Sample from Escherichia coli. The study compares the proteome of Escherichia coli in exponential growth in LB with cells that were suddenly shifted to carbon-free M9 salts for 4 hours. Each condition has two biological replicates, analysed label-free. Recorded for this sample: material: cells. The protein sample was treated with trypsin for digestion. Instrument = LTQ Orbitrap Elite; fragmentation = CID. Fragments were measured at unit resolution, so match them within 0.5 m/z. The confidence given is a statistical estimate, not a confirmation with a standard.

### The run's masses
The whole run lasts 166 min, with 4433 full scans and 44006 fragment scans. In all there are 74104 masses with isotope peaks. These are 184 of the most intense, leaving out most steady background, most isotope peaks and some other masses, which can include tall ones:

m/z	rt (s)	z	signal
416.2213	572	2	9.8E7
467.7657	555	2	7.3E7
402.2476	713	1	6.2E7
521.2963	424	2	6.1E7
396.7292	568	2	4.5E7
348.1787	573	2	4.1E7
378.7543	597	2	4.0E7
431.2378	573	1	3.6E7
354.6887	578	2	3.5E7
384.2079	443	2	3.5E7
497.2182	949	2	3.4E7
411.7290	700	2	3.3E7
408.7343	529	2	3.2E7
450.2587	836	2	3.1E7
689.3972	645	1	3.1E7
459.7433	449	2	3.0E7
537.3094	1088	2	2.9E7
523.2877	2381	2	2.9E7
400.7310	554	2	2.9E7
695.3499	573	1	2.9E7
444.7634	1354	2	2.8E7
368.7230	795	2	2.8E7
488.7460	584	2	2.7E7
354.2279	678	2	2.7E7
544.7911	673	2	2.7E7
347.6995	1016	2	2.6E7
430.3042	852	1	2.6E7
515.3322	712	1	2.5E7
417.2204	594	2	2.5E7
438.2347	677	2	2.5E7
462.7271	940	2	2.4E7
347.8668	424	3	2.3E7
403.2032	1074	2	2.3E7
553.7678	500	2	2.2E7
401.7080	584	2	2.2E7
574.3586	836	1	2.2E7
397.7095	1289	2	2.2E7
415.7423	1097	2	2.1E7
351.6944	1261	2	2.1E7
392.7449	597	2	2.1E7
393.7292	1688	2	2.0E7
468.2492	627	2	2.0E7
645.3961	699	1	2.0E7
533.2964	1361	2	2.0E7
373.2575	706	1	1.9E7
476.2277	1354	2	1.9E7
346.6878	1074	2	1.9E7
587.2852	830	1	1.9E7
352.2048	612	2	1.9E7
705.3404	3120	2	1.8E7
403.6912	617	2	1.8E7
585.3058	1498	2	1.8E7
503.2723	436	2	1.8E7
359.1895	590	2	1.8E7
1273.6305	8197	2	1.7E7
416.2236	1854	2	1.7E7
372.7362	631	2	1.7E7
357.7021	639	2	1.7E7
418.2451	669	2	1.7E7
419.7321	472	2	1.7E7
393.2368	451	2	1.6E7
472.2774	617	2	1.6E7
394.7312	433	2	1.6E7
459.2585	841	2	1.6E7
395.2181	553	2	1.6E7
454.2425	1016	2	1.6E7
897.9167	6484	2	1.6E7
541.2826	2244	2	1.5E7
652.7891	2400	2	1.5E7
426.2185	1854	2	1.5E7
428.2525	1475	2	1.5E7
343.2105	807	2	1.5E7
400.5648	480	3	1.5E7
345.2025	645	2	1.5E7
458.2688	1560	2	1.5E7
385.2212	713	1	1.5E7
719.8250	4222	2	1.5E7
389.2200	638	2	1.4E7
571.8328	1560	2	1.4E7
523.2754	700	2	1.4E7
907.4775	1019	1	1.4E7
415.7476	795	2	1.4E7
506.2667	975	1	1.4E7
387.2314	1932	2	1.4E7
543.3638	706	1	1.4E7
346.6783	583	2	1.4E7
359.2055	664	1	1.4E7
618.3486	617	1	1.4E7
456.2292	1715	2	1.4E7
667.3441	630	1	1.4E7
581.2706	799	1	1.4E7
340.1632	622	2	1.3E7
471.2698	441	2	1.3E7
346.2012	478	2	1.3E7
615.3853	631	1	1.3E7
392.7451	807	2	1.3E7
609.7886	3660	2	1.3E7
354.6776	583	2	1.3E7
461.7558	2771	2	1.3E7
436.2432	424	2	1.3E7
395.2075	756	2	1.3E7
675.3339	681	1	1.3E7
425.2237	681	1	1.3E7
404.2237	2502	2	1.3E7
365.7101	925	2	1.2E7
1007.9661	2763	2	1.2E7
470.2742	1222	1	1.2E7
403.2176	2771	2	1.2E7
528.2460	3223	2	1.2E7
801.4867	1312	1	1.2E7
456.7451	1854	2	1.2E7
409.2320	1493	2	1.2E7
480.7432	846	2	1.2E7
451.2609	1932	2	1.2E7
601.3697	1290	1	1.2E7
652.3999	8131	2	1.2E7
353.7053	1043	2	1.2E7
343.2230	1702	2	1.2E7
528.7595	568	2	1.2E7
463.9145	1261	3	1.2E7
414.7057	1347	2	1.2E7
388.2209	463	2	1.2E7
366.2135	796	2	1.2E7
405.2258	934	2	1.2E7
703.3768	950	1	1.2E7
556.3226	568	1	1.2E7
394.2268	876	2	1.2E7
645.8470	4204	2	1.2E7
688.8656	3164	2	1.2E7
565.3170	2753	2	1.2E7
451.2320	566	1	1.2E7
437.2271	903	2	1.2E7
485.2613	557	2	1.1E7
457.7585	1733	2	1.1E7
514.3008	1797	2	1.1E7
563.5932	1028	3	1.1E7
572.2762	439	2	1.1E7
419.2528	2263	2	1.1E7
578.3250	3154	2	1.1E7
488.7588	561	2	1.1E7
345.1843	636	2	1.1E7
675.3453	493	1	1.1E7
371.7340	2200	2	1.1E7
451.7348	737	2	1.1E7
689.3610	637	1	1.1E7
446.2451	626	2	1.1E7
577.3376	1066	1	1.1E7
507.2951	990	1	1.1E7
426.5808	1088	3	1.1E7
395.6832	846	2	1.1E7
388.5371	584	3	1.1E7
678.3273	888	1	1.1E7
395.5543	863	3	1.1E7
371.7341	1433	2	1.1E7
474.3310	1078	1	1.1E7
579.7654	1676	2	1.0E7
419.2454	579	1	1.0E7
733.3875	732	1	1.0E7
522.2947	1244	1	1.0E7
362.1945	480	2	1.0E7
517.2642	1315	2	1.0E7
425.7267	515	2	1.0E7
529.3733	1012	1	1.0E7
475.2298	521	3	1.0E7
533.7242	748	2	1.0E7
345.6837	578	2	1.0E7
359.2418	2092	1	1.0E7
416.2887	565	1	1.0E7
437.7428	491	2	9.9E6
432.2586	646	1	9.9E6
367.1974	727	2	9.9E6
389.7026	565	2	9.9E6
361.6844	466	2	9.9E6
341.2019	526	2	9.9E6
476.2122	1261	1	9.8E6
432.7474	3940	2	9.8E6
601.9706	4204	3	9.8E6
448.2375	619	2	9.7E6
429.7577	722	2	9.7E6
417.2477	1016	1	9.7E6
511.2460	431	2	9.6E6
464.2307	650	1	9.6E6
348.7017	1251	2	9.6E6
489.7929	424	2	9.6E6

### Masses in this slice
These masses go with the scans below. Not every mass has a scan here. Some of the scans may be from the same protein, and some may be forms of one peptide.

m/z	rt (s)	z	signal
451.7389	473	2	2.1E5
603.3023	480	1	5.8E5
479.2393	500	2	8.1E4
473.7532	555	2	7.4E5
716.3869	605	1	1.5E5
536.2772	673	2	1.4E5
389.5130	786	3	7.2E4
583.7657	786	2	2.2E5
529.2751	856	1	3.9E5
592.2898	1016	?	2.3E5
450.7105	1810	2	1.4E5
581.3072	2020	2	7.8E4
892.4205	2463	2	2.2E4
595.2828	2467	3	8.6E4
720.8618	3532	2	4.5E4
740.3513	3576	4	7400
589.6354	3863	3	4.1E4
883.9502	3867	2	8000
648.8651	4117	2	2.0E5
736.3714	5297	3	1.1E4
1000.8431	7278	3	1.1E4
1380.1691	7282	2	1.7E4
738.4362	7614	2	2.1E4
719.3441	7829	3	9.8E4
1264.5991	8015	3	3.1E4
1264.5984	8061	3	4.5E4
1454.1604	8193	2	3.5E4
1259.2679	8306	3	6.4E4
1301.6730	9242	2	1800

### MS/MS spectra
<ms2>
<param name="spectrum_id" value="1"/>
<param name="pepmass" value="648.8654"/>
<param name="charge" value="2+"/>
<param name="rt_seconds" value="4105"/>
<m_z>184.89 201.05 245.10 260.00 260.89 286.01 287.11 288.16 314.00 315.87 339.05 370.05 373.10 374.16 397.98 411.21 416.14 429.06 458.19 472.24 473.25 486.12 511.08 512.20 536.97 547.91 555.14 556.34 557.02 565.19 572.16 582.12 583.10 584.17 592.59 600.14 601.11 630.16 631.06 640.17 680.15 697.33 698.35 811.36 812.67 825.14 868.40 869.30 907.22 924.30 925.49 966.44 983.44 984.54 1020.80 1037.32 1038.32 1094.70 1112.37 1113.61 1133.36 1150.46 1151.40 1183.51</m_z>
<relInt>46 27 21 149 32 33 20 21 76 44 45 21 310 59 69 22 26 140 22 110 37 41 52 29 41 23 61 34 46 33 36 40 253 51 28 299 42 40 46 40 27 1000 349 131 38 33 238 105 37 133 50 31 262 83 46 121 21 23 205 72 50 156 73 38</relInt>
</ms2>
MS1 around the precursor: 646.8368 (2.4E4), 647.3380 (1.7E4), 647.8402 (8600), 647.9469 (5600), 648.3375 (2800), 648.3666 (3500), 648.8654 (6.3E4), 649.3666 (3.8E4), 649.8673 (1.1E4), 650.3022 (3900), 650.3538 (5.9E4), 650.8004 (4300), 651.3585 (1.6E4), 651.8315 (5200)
Sequence: IAEDGNPQVLIK
Conf.: 0.99
From: Glutamine transport ATP-binding protein GlnQ (glnQ, P10346)
Peak annotations:
mz,ion
697.33,y6
698.35,y6 13C
373.10,y3
600.14,b6
983.44,y9
583.10,b6-NH3
868.40,y8
1112.37,y10
1150.46,b11
260.00,y2
429.06,b4
924.30,b9
811.36,y7
1037.32,b10
472.24,y4
869.30,y8 13C
984.54,y9 13C
314.00,b3
1151.40,b11 13C
374.16,y3 13C
584.17,b6-NH3 13C
925.49,b9 13C
1133.36,b11-NH3
184.89,b2
601.11,b6 13C
486.12,b5
582.12,b6-H2O
1183.51,y11
473.25,y4 13C
907.22,b9-NH3
572.16,a6
286.01,a3
825.14,b8
966.44,y9-NH3
680.15,b7-NH3
1038.32,b10 13C

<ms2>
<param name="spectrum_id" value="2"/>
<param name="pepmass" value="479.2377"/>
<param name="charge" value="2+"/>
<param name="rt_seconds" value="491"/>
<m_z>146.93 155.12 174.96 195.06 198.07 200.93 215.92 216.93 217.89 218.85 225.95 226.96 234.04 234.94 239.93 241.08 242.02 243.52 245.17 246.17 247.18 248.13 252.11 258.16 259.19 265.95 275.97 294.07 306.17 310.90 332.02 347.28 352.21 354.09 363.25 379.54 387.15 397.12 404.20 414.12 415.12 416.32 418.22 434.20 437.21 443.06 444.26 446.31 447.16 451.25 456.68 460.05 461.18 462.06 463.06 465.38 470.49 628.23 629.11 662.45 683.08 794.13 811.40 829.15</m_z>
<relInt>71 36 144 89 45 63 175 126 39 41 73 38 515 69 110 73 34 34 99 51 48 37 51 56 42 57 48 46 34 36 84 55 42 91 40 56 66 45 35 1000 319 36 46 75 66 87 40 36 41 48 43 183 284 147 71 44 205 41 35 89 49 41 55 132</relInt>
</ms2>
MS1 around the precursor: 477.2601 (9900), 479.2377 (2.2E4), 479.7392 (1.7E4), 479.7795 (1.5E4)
Sequence: EALEGADPR
Conf.: 0.15
Other contenders: GAHGQNFAR (0.15)
Another sequence also explains some of the peaks.
From: Phage tail assembly protein (AU473_00025, A0AAN1AD02), if the peptide is right
Peak annotations (top candidate):
mz,ion
470.49,prec-H2O 2+
174.96,y1
443.06,b4
387.15,y3
811.40,y8-NH3

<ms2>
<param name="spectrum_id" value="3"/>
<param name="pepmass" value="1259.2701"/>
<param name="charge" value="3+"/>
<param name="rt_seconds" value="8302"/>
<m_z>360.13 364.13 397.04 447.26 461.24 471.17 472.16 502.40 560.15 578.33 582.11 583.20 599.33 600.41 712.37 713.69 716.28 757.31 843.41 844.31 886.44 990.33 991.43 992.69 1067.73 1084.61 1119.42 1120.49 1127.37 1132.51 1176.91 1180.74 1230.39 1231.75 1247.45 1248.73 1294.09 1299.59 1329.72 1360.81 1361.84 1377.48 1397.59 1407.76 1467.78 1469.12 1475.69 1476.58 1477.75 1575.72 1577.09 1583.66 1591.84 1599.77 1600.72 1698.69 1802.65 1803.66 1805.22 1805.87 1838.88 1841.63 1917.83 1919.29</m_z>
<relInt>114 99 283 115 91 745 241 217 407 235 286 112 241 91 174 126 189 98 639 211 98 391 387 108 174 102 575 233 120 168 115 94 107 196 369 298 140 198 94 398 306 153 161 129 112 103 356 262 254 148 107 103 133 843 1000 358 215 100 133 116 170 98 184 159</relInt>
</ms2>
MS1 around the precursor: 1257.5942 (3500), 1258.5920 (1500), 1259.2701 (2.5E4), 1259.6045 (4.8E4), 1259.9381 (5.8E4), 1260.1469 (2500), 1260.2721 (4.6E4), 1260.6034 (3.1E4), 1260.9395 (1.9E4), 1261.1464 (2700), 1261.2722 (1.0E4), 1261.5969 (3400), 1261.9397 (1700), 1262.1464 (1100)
Sequence: YSMPVPM[+15.9949]MNIINGGEHADNNVDIQEFMIQPVGAK
Conf.: 0.85
Other contenders: YSMPVPMM[+15.9949]NIINGGEHADNNVDIQEFMIQPVGAK (0.15)
Same sequence; the site is what is uncertain.
From: Enolase (eno, P0A6Q1)
Peak annotations (top candidate):
mz,ion
1599.77,y29 2+
471.17,y5
843.41,y8
1119.42,y10
560.15,b5-H2O or y10 2+
1360.81,y12
990.33,y9
1247.45,y11
1475.69,y13
1361.84,y12 13C
1476.58,y13 13C
599.33,y6
472.16,y5 13C
578.33,b5
1120.49,y10 13C
1802.65,y16
844.31,y8 13C
1917.83,y17
712.37,y7
1132.51,y31 3+
1407.76,b12
1803.66,y16 13C
364.13,b3-H2O
461.24,b4-H2O
600.41,y6 13C

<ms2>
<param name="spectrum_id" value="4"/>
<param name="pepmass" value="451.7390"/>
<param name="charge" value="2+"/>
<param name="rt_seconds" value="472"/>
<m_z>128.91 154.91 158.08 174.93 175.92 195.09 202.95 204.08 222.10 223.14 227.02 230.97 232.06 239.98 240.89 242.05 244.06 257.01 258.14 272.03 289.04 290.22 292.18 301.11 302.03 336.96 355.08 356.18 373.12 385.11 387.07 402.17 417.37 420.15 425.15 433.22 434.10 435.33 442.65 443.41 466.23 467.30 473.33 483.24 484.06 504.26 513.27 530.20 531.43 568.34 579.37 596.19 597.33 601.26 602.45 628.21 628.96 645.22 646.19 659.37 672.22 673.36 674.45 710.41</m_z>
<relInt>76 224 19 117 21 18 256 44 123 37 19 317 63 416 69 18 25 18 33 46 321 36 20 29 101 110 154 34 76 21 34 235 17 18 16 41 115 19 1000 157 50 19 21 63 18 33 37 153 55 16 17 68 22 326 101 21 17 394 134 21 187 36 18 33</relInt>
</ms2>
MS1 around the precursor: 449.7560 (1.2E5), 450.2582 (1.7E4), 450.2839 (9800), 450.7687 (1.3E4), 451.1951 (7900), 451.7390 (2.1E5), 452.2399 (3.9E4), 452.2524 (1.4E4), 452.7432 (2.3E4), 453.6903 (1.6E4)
Sequence: EKDQINR
Conf.: 0.99
From: Enterobactin synthase component E (entE, Q8XBV3)
Peak annotations:
mz,ion
442.65,prec-H2O 2+
239.98,b2-H2O
645.22,y5
289.04,y2
402.17,y3
355.08,b3-H2O
530.20,y4
646.19,y5 13C
174.93,y1
373.12,b3
596.19,b5-H2O
272.03,y2-NH3
513.27,y4-NH3
258.14,b2
628.21,y5-NH3
385.11,y3-NH3

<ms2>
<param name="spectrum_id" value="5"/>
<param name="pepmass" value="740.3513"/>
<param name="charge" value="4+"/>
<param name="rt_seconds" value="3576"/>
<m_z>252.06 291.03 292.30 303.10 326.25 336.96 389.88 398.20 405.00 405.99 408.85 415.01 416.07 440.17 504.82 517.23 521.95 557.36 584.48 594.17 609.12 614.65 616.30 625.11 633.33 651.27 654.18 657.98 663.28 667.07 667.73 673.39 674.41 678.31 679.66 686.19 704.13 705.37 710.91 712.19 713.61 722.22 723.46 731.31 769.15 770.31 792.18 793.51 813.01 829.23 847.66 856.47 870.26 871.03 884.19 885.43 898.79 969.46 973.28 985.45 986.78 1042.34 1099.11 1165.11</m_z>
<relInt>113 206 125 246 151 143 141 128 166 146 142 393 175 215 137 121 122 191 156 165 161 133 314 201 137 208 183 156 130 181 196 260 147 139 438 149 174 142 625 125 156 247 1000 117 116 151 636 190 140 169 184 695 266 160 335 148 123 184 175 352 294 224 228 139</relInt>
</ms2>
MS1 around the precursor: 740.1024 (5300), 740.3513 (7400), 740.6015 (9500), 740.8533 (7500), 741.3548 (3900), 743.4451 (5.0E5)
Sequence: VGDKDTGPNTGGM[+15.9949]GAYSPAPVVTDDVHQR as its M+1 isotope
Conf.: 0.90
From: Phosphoribosylamine--glycine ligase (purD, P15640)
Peak annotations:
mz,ion
856.47,y16 2+
792.18,y14 2+
710.91,y13 2+
985.45,b10
884.19,b9
616.30,b6
870.26,y7
673.39,b7
303.10,y2
1042.34,b11
440.17,y3
969.46,y8
654.18,y5
770.31,b8
674.41,b7 13C
813.01,b17 2+
521.95,b11 2+
769.15,y6 or b16 2+

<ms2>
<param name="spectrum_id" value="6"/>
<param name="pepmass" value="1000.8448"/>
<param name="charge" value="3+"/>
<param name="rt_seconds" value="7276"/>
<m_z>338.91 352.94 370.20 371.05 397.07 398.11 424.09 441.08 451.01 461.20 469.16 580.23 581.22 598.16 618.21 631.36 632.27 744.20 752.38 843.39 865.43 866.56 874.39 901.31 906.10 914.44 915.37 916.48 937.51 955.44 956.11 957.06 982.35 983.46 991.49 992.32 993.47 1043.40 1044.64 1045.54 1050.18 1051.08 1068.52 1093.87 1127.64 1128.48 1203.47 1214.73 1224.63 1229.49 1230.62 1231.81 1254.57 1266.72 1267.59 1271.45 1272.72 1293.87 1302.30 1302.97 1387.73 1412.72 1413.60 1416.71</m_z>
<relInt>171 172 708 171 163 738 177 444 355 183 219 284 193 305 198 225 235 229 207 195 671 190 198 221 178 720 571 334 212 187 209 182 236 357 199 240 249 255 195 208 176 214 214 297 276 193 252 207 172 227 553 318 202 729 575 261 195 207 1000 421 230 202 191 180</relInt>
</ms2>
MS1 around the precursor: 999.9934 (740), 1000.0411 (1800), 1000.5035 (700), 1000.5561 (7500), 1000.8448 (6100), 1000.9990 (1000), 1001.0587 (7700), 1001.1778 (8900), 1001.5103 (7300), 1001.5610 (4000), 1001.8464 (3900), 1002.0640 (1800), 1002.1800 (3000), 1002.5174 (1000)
Sequence: GGLGLAEDTSDAAISC[+57.0215]QQVGPIELSDRIK
Conf.: 0.90
From: Protein CreA (creA, P0AE93)
Peak annotations:
mz,ion
1302.30,y24 2+
398.11,b5
1266.72,y23 2+
865.43,y15 2+
598.16,b7
1093.87,y20 2+
580.23,b7-H2O
1127.64,y10
1271.45,b14
993.47,y18 2+
901.31,b10
469.16,b6
937.51,b19 2+
618.21,y5
843.39,y7-NH3
1128.48,y10 13C
955.44,y8-H2O

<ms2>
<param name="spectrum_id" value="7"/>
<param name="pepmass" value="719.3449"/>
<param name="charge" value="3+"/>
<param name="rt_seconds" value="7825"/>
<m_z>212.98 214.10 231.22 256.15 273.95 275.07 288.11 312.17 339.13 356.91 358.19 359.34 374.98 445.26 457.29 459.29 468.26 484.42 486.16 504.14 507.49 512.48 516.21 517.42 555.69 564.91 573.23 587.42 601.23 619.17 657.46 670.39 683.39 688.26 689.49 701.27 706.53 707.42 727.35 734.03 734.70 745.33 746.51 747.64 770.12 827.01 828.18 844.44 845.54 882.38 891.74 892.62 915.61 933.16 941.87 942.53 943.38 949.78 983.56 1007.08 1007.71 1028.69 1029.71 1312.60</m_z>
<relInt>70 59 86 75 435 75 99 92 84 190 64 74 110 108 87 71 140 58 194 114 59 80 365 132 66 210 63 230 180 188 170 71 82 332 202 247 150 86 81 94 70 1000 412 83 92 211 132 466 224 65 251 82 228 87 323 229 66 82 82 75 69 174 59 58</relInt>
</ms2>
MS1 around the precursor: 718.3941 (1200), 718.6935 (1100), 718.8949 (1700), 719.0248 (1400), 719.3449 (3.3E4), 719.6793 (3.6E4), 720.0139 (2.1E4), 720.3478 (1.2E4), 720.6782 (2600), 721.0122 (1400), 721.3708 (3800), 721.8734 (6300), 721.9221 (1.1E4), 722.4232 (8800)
Sequence: unknown

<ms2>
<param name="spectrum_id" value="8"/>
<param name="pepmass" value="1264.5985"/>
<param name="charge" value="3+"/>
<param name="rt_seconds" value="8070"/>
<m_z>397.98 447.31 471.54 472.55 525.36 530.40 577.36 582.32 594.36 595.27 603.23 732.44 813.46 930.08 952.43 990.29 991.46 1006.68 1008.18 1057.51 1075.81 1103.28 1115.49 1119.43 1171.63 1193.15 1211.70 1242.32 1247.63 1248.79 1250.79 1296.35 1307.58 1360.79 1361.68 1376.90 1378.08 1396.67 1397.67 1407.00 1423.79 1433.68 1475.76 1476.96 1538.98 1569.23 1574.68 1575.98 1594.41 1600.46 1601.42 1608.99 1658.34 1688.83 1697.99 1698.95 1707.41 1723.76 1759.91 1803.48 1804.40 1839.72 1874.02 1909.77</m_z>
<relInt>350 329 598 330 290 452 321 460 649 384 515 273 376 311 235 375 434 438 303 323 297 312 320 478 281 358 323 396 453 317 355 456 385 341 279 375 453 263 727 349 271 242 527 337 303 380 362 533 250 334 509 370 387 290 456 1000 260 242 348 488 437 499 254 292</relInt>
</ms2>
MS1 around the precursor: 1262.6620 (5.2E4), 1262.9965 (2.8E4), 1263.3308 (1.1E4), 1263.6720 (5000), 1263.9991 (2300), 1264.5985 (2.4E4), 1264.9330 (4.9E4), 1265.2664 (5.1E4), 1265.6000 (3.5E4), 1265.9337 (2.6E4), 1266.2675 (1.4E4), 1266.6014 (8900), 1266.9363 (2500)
Against scan 3, this peptide measures about 15.99 Da heavier. Shared peaks include scan 3's y10, y11, y12 and y13. Shifted by that mass: scan 3's b5 to 594.36, b12 to 1423.79.
Sequence: YSM[+15.9949]PVPMM[+15.9949]NIINGGEHADNNVDIQEFMIQPVGAK
Conf.: 0.55
Other contenders: YSM[+15.9949]PVPM[+15.9949]MNIINGGEHADNNVDIQEFMIQPVGAK (0.30)
Same sequence; the site is what is uncertain.
From: Enolase (eno, P0A6Q1)
Peak annotations (top candidate):
mz,ion
594.36,b5
1475.76,y13
1119.43,y10
1697.99,y31 2+
1247.63,y11
1242.32,y23 2+
1574.68,y14
397.98,b3
1360.79,y12
1248.79,y11 13C
1688.83,y15
1361.68,y12 13C
1423.79,b12
952.43,b8-NH3

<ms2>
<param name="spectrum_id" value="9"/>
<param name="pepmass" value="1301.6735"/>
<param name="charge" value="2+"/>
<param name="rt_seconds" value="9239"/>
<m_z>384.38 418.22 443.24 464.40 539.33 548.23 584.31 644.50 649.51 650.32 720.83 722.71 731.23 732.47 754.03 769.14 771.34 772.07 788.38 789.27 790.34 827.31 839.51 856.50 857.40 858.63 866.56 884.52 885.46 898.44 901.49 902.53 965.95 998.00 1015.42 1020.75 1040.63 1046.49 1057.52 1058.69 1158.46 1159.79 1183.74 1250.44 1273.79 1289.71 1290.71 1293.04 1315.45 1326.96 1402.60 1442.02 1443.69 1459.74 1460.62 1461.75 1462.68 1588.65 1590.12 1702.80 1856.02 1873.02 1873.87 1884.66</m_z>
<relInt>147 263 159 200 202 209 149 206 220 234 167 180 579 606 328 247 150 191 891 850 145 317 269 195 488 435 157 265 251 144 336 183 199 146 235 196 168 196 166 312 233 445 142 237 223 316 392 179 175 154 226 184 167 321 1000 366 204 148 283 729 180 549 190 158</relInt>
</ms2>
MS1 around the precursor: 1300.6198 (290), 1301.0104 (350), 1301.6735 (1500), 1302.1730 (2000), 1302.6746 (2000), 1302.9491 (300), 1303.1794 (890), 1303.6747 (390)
Sequence: [+27.9949]-VINDNFGIIEGLMTTVHATTATQK
Conf.: 0.85
From: Glyceraldehyde-3-phosphate dehydrogenase A (gapA, P0A9B4)
Peak annotations:
mz,ion
788.38,b7
731.23,b6
857.40,y8
901.49,b8
1459.74,y14
1289.71,y12
839.51,y8-H2O
884.52,b8-NH3
1402.60,y13
649.51,y6
548.23,y5
902.53,b8 13C
1040.63,y10-NH3
1057.52,y10
771.34,b7-NH3
584.31,b5
1588.65,y15

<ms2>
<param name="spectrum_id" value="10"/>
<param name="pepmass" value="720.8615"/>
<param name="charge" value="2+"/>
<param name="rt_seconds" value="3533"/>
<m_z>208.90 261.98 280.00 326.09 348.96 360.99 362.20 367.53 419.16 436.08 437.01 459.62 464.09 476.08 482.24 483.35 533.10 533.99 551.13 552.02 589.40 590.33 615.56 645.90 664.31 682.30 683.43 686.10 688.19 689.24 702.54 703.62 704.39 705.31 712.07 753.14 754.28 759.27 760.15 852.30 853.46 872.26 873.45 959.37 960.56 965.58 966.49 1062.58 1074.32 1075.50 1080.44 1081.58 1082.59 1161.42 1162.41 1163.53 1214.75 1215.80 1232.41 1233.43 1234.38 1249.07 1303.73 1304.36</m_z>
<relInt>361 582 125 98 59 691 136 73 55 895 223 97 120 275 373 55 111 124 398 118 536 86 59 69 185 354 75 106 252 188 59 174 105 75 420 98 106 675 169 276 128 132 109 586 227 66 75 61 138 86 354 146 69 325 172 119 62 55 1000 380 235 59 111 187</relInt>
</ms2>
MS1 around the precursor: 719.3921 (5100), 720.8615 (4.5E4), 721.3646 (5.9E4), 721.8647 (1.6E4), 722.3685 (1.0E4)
Sequence: HAASDSIAVIDGER
Conf.: 0.99
From: Enterobactin synthase component E (entE, Q8XBV3)
Peak annotations:
mz,ion
1232.41,y12
360.99,y3
759.27,y7
959.37,y9
261.98,b3-H2O
589.40,y5
712.07,prec-H2O 2+
551.13,b6-H2O
1233.43,y12 13C
482.24,b5
208.90,b2
1080.44,b11
682.30,b7
1161.42,y11
852.30,b9
476.08,y4
688.19,y6
960.56,y9 13C
664.31,b7-H2O
1162.41,y11 13C
760.15,y7 13C
1081.58,b11 13C
1074.32,y10
872.26,y8
853.46,b9 13C
280.00,b3
464.09,b5-H2O
552.02,b6-H2O 13C
1303.73,y13
753.14,b8
1075.50,y10 13C
590.33,y5 13C
683.43,b7 13C
965.58,b10
1062.58,b11-H2O
348.96,b4-H2O
483.35,b5 13C

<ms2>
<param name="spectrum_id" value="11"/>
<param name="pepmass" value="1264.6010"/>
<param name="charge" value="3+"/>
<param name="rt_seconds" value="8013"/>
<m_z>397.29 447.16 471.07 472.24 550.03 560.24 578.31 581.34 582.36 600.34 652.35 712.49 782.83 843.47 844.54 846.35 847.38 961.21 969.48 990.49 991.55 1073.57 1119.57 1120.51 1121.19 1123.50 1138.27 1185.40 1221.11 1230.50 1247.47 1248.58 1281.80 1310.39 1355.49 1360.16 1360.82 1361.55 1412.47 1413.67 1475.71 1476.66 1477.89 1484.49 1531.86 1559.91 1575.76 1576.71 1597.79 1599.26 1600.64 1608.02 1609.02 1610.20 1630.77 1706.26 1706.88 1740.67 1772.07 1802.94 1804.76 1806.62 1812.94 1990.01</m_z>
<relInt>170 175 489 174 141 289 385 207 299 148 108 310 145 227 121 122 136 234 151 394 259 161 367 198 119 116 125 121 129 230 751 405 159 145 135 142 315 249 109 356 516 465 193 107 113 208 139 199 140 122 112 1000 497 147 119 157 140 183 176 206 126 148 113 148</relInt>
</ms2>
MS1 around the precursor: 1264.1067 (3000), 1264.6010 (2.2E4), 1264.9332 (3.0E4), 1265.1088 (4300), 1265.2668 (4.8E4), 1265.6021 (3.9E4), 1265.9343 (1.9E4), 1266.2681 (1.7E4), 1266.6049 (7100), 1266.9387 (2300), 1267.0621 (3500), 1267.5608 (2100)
Compared with scan 3, this peptide measures about 15.99 Da heavier. The peaks in common include that scan's y7, y8, y9, y10, y11, y12, y13 and y16. Moved by the same mass, divided by the ion's charge: that scan's y29 2+ to 1608.02.
Sequence: YSMPVPM[+15.9949]M[+15.9949]NIINGGEHADNNVDIQEFMIQPVGAK
Conf.: 0.70
Other contenders: YSM[+15.9949]PVPM[+15.9949]MNIINGGEHADNNVDIQEFMIQPVGAK (0.15)
Same sequence; the site is what is uncertain.
From: Enolase (eno, P0A6Q1)
Peak annotations (top candidate):
mz,ion
1608.02,y29 2+
1247.47,y11
1475.71,y13
1476.66,y13 13C
1248.58,y11 13C
990.49,y9
578.31,b5
1119.57,y10
1360.82,y12
712.49,y7
582.36,y6-NH3
560.24,b5-H2O or y10 2+
991.55,y9 13C
843.47,y8
581.34,y6-H2O
1802.94,y16
1120.51,y10 13C
1706.26,y31 2+
969.48,b8
1355.49,y25 2+
844.54,y8 13C
1185.40,y22 2+
1531.86,b27-H2O 2+
1412.47,y26 2+

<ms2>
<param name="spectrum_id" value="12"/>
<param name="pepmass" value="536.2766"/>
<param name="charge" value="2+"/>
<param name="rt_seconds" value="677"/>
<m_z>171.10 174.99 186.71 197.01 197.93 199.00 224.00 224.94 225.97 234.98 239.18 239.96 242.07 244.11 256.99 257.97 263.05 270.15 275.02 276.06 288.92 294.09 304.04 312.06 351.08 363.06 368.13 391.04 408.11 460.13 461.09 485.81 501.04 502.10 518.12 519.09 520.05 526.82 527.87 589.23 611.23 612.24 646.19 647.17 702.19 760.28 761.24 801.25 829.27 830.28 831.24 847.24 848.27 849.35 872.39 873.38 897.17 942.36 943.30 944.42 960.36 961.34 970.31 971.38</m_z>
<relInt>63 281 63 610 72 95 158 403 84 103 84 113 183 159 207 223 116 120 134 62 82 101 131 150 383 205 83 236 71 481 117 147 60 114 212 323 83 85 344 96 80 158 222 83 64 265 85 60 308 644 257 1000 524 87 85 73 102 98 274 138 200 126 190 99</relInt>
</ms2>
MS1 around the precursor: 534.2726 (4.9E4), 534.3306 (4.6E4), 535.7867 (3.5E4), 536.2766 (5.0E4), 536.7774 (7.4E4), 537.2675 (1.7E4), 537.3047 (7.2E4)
Sequence: VNDPKVDER
Conf.: 0.90
From: Glutamine transport ATP-binding protein GlnQ (glnQ, P10346)
Peak annotations:
mz,ion
197.01,b2-NH3
174.99,y1
646.19,y5
518.12,y4
312.06,b3-NH3
304.04,y2
897.17,b8
647.17,y5 13C
408.11,b4-H2O
501.04,y4-NH3

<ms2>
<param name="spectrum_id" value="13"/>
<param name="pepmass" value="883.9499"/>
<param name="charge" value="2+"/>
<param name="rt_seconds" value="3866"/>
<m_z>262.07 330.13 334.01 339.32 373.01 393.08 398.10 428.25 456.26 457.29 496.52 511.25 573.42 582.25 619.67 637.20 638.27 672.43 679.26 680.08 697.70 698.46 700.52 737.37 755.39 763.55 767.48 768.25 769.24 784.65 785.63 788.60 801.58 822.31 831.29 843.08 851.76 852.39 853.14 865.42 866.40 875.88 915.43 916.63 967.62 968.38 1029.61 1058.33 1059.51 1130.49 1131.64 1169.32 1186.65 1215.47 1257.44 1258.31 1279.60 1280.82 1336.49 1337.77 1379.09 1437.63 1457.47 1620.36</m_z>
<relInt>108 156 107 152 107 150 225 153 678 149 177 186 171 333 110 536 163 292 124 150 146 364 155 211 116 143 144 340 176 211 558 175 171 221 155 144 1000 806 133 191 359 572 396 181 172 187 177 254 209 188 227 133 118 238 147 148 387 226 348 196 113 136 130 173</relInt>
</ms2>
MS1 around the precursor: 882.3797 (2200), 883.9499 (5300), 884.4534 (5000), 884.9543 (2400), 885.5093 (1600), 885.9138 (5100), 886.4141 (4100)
Sequence: VVMTGPSKDNTPM[+15.9949]FVK
Conf.: 0.99
From: Glyceraldehyde-3-phosphate dehydrogenase A (gapA, P0A9B4)
Peak annotations:
mz,ion
852.39,y7
875.88,prec-NH3 2+
637.20,y5
915.43,b9
1279.60,y11
1336.49,y12
672.43,b7
1130.49,b11
1029.61,b10
967.62,y8
638.27,y5 13C
330.13,b3
393.08,y3
1437.63,y13

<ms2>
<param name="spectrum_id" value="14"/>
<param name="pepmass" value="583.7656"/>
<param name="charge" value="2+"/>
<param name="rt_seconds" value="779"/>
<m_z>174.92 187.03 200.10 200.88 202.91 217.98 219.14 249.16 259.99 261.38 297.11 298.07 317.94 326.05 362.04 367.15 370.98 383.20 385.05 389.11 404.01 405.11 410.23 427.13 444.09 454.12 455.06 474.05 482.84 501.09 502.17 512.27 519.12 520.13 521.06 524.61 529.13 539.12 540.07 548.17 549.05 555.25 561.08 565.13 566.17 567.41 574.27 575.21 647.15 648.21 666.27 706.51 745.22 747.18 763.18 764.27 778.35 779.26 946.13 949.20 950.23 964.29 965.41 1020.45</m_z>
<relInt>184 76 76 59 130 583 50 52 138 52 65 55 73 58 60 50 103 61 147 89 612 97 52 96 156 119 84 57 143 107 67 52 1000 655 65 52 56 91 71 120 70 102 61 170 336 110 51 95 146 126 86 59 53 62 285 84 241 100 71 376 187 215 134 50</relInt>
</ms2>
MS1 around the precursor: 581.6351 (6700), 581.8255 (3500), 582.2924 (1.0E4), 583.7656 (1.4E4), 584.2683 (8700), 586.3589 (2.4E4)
Sequence: AMGEMKN[+0.9840]GEAK
Conf.: 0.98
From: Pole-localizer protein TmaR (tmaR, P0A8M8)
Peak annotations:
mz,ion
519.12,y5
404.01,y4
217.98,y2
949.20,b9
763.18,b7
778.35,y7
964.29,y9
950.23,b9 13C
174.92,a2
647.15,y6
482.84,y9 2+
259.99,b3
965.41,y9 13C
202.91,b2
548.17,y10 2+
454.12,y8 2+
501.09,y5-H2O
370.98,b4-H2O
779.26,y7 13C
405.11,y4 13C
539.12,y10-H2O 2+
389.11,b4
764.27,b7 13C
200.10,y2-H2O
745.22,b7-H2O

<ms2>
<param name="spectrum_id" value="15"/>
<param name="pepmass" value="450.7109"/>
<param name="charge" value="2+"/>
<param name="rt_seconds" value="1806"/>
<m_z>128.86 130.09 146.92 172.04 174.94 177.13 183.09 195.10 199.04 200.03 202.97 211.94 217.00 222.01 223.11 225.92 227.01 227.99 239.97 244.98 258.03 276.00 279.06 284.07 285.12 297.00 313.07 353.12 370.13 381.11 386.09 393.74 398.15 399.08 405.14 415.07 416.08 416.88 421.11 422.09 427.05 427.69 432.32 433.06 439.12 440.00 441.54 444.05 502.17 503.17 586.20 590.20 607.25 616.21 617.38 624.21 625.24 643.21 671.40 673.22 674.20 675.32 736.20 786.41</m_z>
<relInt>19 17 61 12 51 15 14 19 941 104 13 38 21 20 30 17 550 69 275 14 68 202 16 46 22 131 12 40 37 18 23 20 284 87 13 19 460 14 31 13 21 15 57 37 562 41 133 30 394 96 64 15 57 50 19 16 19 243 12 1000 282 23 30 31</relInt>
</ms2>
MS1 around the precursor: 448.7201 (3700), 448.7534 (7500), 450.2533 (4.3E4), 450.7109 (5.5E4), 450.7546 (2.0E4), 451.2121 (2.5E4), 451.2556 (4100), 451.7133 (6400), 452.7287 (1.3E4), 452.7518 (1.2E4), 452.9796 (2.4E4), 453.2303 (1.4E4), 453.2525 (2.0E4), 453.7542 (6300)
Sequence: EQGFYEK
Conf.: 0.99
From: sn-glycerol-3-phosphate-binding periplasmic protein UgpB (ugpB, P0AG81)
Peak annotations:
mz,ion
439.12,y3
239.97,b2-H2O
643.21,y5
276.00,y2
441.54,prec-H2O 2+
297.00,b3-H2O
586.20,y4
146.92,y1
607.25,b5-H2O
440.00,y3 13C
421.11,y3-H2O
736.20,b6-H2O
444.05,b4-H2O
386.09,y6 2+

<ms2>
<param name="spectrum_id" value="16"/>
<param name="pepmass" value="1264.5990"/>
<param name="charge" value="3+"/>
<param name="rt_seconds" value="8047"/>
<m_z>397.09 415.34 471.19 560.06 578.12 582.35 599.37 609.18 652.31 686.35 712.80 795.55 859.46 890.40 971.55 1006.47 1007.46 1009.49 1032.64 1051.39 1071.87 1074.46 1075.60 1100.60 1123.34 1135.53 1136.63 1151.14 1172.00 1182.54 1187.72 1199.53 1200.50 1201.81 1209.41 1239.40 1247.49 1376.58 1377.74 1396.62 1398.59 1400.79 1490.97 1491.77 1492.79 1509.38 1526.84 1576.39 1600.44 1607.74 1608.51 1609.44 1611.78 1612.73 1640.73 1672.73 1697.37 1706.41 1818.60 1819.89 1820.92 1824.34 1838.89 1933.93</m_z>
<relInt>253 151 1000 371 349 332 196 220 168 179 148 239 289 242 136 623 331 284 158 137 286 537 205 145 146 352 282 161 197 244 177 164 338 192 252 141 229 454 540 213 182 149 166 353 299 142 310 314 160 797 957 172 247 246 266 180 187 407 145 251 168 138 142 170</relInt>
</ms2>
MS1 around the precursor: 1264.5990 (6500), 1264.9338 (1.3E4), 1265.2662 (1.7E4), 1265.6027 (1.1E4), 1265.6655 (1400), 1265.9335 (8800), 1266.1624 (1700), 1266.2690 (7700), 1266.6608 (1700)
Against scan 3, the neutral mass is about 15.99 Da heavier. The peaks in common include that scan's b5, y5 and y6. Moved by the same mass: that scan's y8 to 859.46, y9 to 1006.47, y10 to 1135.53, y12 to 1376.58, y13 to 1491.77.
Sequence: YSMPVPMM[+15.9949]NIINGGEHADNNVDIQEFM[+15.9949]IQPVGAK
Conf.: 0.55
Other contenders: YSMPVPM[+15.9949]MNIINGGEHADNNVDIQEFM[+15.9949]IQPVGAK (0.35)
Same sequence; the site is what is uncertain.
From: Enolase (eno, P0A6Q1)
Peak annotations (top candidate):
mz,ion
471.19,y5
1607.74,y29 2+
1006.47,y9
1376.58,y12
1491.77,y13
1135.53,y10
578.12,b5
1007.46,y9 13C
1492.79,y13 13C
859.46,y8
1071.87,y19 2+
1136.63,y10 13C
599.37,y6
1933.93,y17
1199.53,b22-H2O 2+
1151.14,b21 2+
1818.60,y16

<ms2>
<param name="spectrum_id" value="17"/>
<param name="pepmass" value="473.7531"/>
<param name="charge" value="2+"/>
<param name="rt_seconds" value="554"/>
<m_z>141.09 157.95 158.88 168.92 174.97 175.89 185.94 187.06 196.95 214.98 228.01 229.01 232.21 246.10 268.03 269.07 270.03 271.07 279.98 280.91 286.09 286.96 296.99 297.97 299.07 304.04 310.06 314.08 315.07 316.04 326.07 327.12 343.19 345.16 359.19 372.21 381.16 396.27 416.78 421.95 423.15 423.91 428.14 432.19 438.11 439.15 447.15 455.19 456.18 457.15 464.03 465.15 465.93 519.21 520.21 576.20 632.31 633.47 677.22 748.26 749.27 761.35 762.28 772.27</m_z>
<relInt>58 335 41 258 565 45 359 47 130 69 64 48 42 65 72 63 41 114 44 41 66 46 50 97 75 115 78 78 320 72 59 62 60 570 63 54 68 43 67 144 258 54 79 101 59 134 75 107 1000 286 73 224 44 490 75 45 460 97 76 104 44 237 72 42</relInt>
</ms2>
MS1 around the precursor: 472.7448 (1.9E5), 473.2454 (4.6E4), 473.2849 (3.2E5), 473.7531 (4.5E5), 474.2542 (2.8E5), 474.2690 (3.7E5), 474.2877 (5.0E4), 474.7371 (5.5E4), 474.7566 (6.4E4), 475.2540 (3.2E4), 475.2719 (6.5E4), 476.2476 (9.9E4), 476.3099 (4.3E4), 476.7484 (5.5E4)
Sequence: NAELSKER
Conf.: 0.99
From: Pole-localizer protein TmaR (tmaR, P0A8M8)
Peak annotations:
mz,ion
174.97,y1
519.21,y4
632.31,y5
185.94,b2
157.95,a2
315.07,b3
168.92,b2-NH3
761.35,y6
304.04,y2
432.19,y3
297.97,b3-NH3
633.47,y5 13C
428.14,b4
520.21,y4 13C
762.28,y6 13C
381.16,y6 2+
286.09,y2-H2O
296.99,b3-H2O
772.27,b7

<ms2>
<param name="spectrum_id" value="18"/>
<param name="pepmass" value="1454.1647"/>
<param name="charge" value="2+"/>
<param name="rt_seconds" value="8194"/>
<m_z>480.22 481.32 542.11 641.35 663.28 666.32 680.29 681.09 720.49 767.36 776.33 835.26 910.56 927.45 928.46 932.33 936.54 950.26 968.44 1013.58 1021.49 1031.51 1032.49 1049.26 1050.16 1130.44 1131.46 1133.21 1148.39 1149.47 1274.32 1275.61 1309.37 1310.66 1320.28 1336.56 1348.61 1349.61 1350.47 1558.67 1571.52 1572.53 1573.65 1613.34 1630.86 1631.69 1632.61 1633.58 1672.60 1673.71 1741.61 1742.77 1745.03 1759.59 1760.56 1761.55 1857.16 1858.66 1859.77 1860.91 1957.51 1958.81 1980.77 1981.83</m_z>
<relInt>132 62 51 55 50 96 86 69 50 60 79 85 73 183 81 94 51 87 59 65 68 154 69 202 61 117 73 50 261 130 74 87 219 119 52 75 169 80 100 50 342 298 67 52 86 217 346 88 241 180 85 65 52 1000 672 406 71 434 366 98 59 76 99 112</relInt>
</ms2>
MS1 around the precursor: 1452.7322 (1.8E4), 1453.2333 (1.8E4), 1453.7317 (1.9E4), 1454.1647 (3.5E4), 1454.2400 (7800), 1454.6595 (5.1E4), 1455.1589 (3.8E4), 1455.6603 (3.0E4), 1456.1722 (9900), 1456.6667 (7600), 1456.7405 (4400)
Sequence: GVLGYTEDDVVSTDFN[-17.0265]GEVC[+57.0215]TSVFDAK
Conf.: 0.35
From: Glyceraldehyde-3-phosphate dehydrogenase A (gapA, P0A9B4), if the peptide is right
Peak annotations:
mz,ion
1759.59,y16
1760.56,y16 13C
1858.66,y17
1859.77,y17 13C
1571.52,y14
1572.53,y14 13C
1148.39,b11
1672.60,y15
1309.37,y12
1049.26,b10
927.45,y8
1673.71,y15 13C
480.22,y4
1149.47,b11 13C
1310.66,y24-H2O 2+
1130.44,b11-H2O
1981.83,b19 13C
1980.77,b19
666.32,y6
932.33,b9-H2O
950.26,b9
835.26,b8
1741.61,y16-H2O
928.46,y8 13C
1336.56,b13
1131.46,b11-H2O 13C
1021.49,a10
1742.77,y16-H2O 13C
1050.16,b10 13C
767.36,y7

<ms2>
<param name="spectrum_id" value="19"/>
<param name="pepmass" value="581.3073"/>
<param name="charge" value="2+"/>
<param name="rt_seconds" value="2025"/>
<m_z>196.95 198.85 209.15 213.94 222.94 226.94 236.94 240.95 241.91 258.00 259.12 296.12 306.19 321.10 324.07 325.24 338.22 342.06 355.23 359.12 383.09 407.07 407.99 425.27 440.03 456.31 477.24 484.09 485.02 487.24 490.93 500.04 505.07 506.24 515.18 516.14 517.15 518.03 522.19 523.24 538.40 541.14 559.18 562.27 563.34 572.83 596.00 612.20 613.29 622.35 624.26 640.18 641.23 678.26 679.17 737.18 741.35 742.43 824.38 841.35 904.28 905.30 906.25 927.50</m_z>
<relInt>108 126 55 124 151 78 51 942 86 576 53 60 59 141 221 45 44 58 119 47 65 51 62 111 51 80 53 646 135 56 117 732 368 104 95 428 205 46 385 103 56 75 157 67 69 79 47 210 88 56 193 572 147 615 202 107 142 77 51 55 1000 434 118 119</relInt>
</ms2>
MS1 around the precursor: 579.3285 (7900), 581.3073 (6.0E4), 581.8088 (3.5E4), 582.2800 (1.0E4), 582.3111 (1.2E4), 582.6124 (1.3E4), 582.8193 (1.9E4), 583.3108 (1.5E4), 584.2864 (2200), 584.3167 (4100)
Sequence: TRPEGVPSRY
Conf.: 0.99
From: Lipid A biosynthesis lauroyltransferase (lpxL, P0ACV1)
Peak annotations:
mz,ion
904.28,y8
240.95,b2-NH3
484.09,b4
678.26,y6
258.00,b2
640.18,b6
905.30,y8 13C
522.19,y4
505.07,y4-NH3
612.20,a6
679.17,y6 13C
641.23,b6 13C
321.10,y2-NH3 or b6 2+
485.02,b4 13C
737.18,b7
506.24,y4-NH3 13C
523.24,y4 13C
541.14,b5
407.99,y3-NH3
407.07,y3-H2O
824.38,b8

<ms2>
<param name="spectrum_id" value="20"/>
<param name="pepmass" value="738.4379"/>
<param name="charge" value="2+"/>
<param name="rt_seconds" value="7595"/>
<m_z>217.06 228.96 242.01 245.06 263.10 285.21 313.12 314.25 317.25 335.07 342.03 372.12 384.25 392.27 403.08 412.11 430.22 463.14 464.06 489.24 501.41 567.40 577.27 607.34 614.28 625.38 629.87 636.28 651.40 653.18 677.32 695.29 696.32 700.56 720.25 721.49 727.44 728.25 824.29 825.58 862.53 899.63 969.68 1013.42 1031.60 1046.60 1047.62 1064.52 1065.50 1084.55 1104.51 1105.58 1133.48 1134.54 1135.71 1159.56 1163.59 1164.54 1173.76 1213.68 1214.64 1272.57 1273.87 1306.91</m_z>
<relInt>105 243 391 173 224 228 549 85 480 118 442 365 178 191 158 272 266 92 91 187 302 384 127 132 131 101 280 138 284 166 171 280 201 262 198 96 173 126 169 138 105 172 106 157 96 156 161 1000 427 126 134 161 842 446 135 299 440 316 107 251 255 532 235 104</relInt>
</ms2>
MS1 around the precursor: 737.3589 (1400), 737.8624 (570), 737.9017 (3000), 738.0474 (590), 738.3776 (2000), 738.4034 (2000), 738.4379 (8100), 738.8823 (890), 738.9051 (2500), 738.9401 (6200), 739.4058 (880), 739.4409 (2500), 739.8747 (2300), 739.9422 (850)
Sequence: AVAAVN[-17.0265]GPIAQALIGK
Conf.: 0.70
From: Enolase (eno, P0A6Q1), if the peptide is right
Peak annotations:
mz,ion
1064.52,y11
313.12,b4
1272.57,b14
317.25,y3
1163.59,y12
1065.50,y11 13C
242.01,b3
1164.54,y12 13C
501.41,y5
1159.56,b13
412.11,b5
430.22,y4
700.56,y7
285.21,a4
384.25,a5
1046.60,b12

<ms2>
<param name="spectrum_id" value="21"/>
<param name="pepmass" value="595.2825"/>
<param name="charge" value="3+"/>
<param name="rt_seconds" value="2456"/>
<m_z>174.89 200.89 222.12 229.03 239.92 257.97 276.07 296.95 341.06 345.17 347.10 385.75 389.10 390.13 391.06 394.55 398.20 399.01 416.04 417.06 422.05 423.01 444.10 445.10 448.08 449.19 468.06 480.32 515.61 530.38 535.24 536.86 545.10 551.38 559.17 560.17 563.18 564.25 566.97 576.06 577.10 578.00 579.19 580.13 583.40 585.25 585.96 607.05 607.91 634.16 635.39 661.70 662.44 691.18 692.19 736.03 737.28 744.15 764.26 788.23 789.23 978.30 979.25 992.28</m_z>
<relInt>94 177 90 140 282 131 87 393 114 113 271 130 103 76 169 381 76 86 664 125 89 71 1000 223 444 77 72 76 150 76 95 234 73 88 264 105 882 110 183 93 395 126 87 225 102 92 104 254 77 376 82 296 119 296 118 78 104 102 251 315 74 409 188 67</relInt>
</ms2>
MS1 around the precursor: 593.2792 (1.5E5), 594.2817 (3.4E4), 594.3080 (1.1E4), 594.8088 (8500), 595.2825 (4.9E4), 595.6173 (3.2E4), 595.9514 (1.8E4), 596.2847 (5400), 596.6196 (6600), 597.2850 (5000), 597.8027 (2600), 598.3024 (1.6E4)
Sequence: EQGFYEKNPGADTATR
Conf.: 0.99
From: sn-glycerol-3-phosphate-binding periplasmic protein UgpB (ugpB, P0AG81)
Peak annotations:
mz,ion
444.10,b4-H2O
563.18,y5
448.08,y4
978.30,b8-H2O
296.95,b3-H2O
394.55,y8 2+
634.16,y6
788.23,y8
691.18,y7
661.70,y12 2+
239.92,b2-H2O
347.10,y3
764.26,y14 2+
580.13,y11 2+
445.10,b4-H2O 13C
979.25,b8-H2O 13C
515.61,y10 2+
257.97,b2
385.75,y8-H2O 2+
692.19,y7 13C
564.25,y5 13C
174.89,y1
276.07,y2
449.19,y4 13C
789.23,y8 13C
545.10,y5-H2O

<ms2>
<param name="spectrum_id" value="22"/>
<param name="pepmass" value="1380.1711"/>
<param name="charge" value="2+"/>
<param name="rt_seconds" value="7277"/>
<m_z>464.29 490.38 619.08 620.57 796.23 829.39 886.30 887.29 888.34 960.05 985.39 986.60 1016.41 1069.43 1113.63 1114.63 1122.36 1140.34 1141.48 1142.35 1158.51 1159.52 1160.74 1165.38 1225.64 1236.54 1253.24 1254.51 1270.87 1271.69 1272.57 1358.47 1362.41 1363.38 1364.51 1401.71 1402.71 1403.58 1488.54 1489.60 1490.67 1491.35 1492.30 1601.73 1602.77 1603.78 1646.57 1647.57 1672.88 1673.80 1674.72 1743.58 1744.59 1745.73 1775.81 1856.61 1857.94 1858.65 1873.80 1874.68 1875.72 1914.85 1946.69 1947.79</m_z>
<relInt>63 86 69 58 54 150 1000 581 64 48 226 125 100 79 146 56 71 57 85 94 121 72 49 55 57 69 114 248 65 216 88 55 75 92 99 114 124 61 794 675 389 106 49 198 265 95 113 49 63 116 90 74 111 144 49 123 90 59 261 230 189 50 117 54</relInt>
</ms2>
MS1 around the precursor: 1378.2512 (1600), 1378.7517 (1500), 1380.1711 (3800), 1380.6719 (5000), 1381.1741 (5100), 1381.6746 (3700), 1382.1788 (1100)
Sequence: GGLGLAEDTSDAAISC[+57.0215]QQVGPIELSDR
Conf.: 0.90
From: Protein CreA (creA, P0AE93)
Peak annotations:
mz,ion
886.30,y8
1488.54,y13
1489.60,y13 13C
887.29,y8 13C
1873.80,b19
1874.68,b19 13C
985.39,y9
1271.69,b14
1601.73,y14
829.39,y7
1113.63,y10
1402.71,y12 13C
1158.51,b13
1401.71,y12
1646.57,b17
1016.41,b11
1272.57,b14 13C
490.38,y4
1069.43,b12-H2O
1159.52,b13 13C
619.08,y5
1672.88,y15
1858.65,y17
1140.34,b13-H2O
1114.63,y10 13C
1358.47,b15
796.23,b9-H2O
1647.57,b17 13C

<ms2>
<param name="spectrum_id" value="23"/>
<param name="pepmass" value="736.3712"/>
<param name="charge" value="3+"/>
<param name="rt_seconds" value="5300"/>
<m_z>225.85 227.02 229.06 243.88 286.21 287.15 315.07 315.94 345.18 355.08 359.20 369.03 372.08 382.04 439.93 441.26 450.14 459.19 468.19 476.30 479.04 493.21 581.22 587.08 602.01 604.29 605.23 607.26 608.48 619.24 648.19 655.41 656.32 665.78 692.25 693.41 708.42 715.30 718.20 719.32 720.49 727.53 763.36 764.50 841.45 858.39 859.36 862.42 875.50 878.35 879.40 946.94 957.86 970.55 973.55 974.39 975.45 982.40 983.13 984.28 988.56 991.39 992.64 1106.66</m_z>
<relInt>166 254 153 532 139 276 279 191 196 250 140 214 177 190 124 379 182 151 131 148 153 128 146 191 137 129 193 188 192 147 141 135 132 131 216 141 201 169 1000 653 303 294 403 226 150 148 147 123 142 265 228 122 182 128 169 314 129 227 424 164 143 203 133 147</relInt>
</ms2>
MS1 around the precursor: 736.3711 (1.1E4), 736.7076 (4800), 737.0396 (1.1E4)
Sequence: DQAGIDKIM[+15.9949]IDLDGTENKSK
Conf.: 0.99
From: Enolase (eno, P0A6Q1)
Peak annotations:
mz,ion
243.88,b2
763.36,y7
974.39,y9-NH3
315.07,b3
287.15,a3
878.35,y8
227.02,b2-NH3
355.08,b4-NH3
982.40,y18 2+
764.50,y7 13C
991.39,y9
345.18,y3-NH3
605.23,y5
372.08,b4
459.19,y4-NH3
841.45,b8
476.30,y4
665.78,b12 2+
975.45,y9-NH3 13C
946.94,y17 2+

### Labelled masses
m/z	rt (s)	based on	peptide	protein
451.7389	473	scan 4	EKDQINR	entE
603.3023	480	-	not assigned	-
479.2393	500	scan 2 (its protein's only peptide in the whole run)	EALEGADPR (only a guess)	Phage tail assembly protein (A0AAN1AD02), if the peptide is right (rests on one peptide)
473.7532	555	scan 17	NAELSKER	tmaR
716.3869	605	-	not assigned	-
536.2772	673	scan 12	VNDPKVDER	glnQ
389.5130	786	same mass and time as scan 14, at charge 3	AMGEMKN[+0.9840]GEAK	tmaR
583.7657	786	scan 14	AMGEMKN[+0.9840]GEAK	tmaR
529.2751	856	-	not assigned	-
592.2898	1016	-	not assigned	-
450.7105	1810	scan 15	EQGFYEK	ugpB
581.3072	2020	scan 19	TRPEGVPSRY	lpxL
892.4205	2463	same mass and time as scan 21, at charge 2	EQGFYEKNPGADTATR	ugpB
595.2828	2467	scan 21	EQGFYEKNPGADTATR	ugpB
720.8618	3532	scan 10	HAASDSIAVIDGER	entE
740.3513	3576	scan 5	VGDKDTGPNTGGM[+15.9949]GAYSPAPVVTDDVHQR as its M+1 isotope	purD
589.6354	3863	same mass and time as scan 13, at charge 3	VVMTGPSKDNTPM[+15.9949]FVK	gapA
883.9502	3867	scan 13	VVMTGPSKDNTPM[+15.9949]FVK	gapA
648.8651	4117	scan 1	IAEDGNPQVLIK	glnQ
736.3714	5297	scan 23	DQAGIDKIM[+15.9949]IDLDGTENKSK	eno
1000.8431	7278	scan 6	GGLGLAEDTSDAAISC[+57.0215]QQVGPIELSDRIK	creA
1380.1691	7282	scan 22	GGLGLAEDTSDAAISC[+57.0215]QQVGPIELSDR	creA
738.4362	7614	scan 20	AVAAVN[-17.0265]GPIAQALIGK (uncertain)	eno, if the peptide is right
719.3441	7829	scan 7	not assigned	-
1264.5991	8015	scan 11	YSMPVPM[+15.9949]M[+15.9949]NIINGGEHADNNVDIQEFMIQPVGAK (site uncertain)	eno
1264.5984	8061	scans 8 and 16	YSM[+15.9949]PVPMM[+15.9949]NIINGGEHADNNVDIQEFMIQPVGAK (site uncertain)	eno
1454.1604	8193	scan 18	GVLGYTEDDVVSTDFN[-17.0265]GEVC[+57.0215]TSVFDAK (only a guess)	gapA, if the peptide is right
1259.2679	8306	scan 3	YSMPVPM[+15.9949]MNIINGGEHADNNVDIQEFMIQPVGAK (site uncertain)	eno
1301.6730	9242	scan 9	[+27.9949]-VINDNFGIIEGLMTTVHATTATQK	gapA

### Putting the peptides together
- Scans 1 and 12: 2 peptides of Glutamine transport ATP-binding protein GlnQ (glnQ, P10346). These scans cover residues 65-73 and 214-225 of its 240 residues.
- Scans 3, 8, 11, 16 and 23: 2 peptides of Enolase (eno, P0A6Q1). These scans cover residues 86-105 and 144-177 of its 432 residues. Scan 20 may belong here too.
- Scans 4 and 10: 2 peptides of Enterobactin synthase component E (entE, Q8XBV3). These scans cover residues 34-47 and 431-437 of its 536 residues.
- Scans 6 and 22: 2 peptides of Protein CreA (creA, P0AE93). These scans cover residues 67-95 of its 157 residues.
- Scans 9 and 13: 2 peptides of Glyceraldehyde-3-phosphate dehydrogenase A (gapA, P0A9B4). These scans cover residues 117-132 and 161-184 of its 331 residues. Scan 18 may belong here too.
- Scans 14 and 17: 2 peptides of Pole-localizer protein TmaR (tmaR, P0A8M8). These scans cover residues 83-90 and 99-109 of its 109 residues.
- Scans 15 and 21: 2 peptides of sn-glycerol-3-phosphate-binding periplasmic protein UgpB (ugpB, P0AG81). These scans cover residues 359-374 of its 438 residues.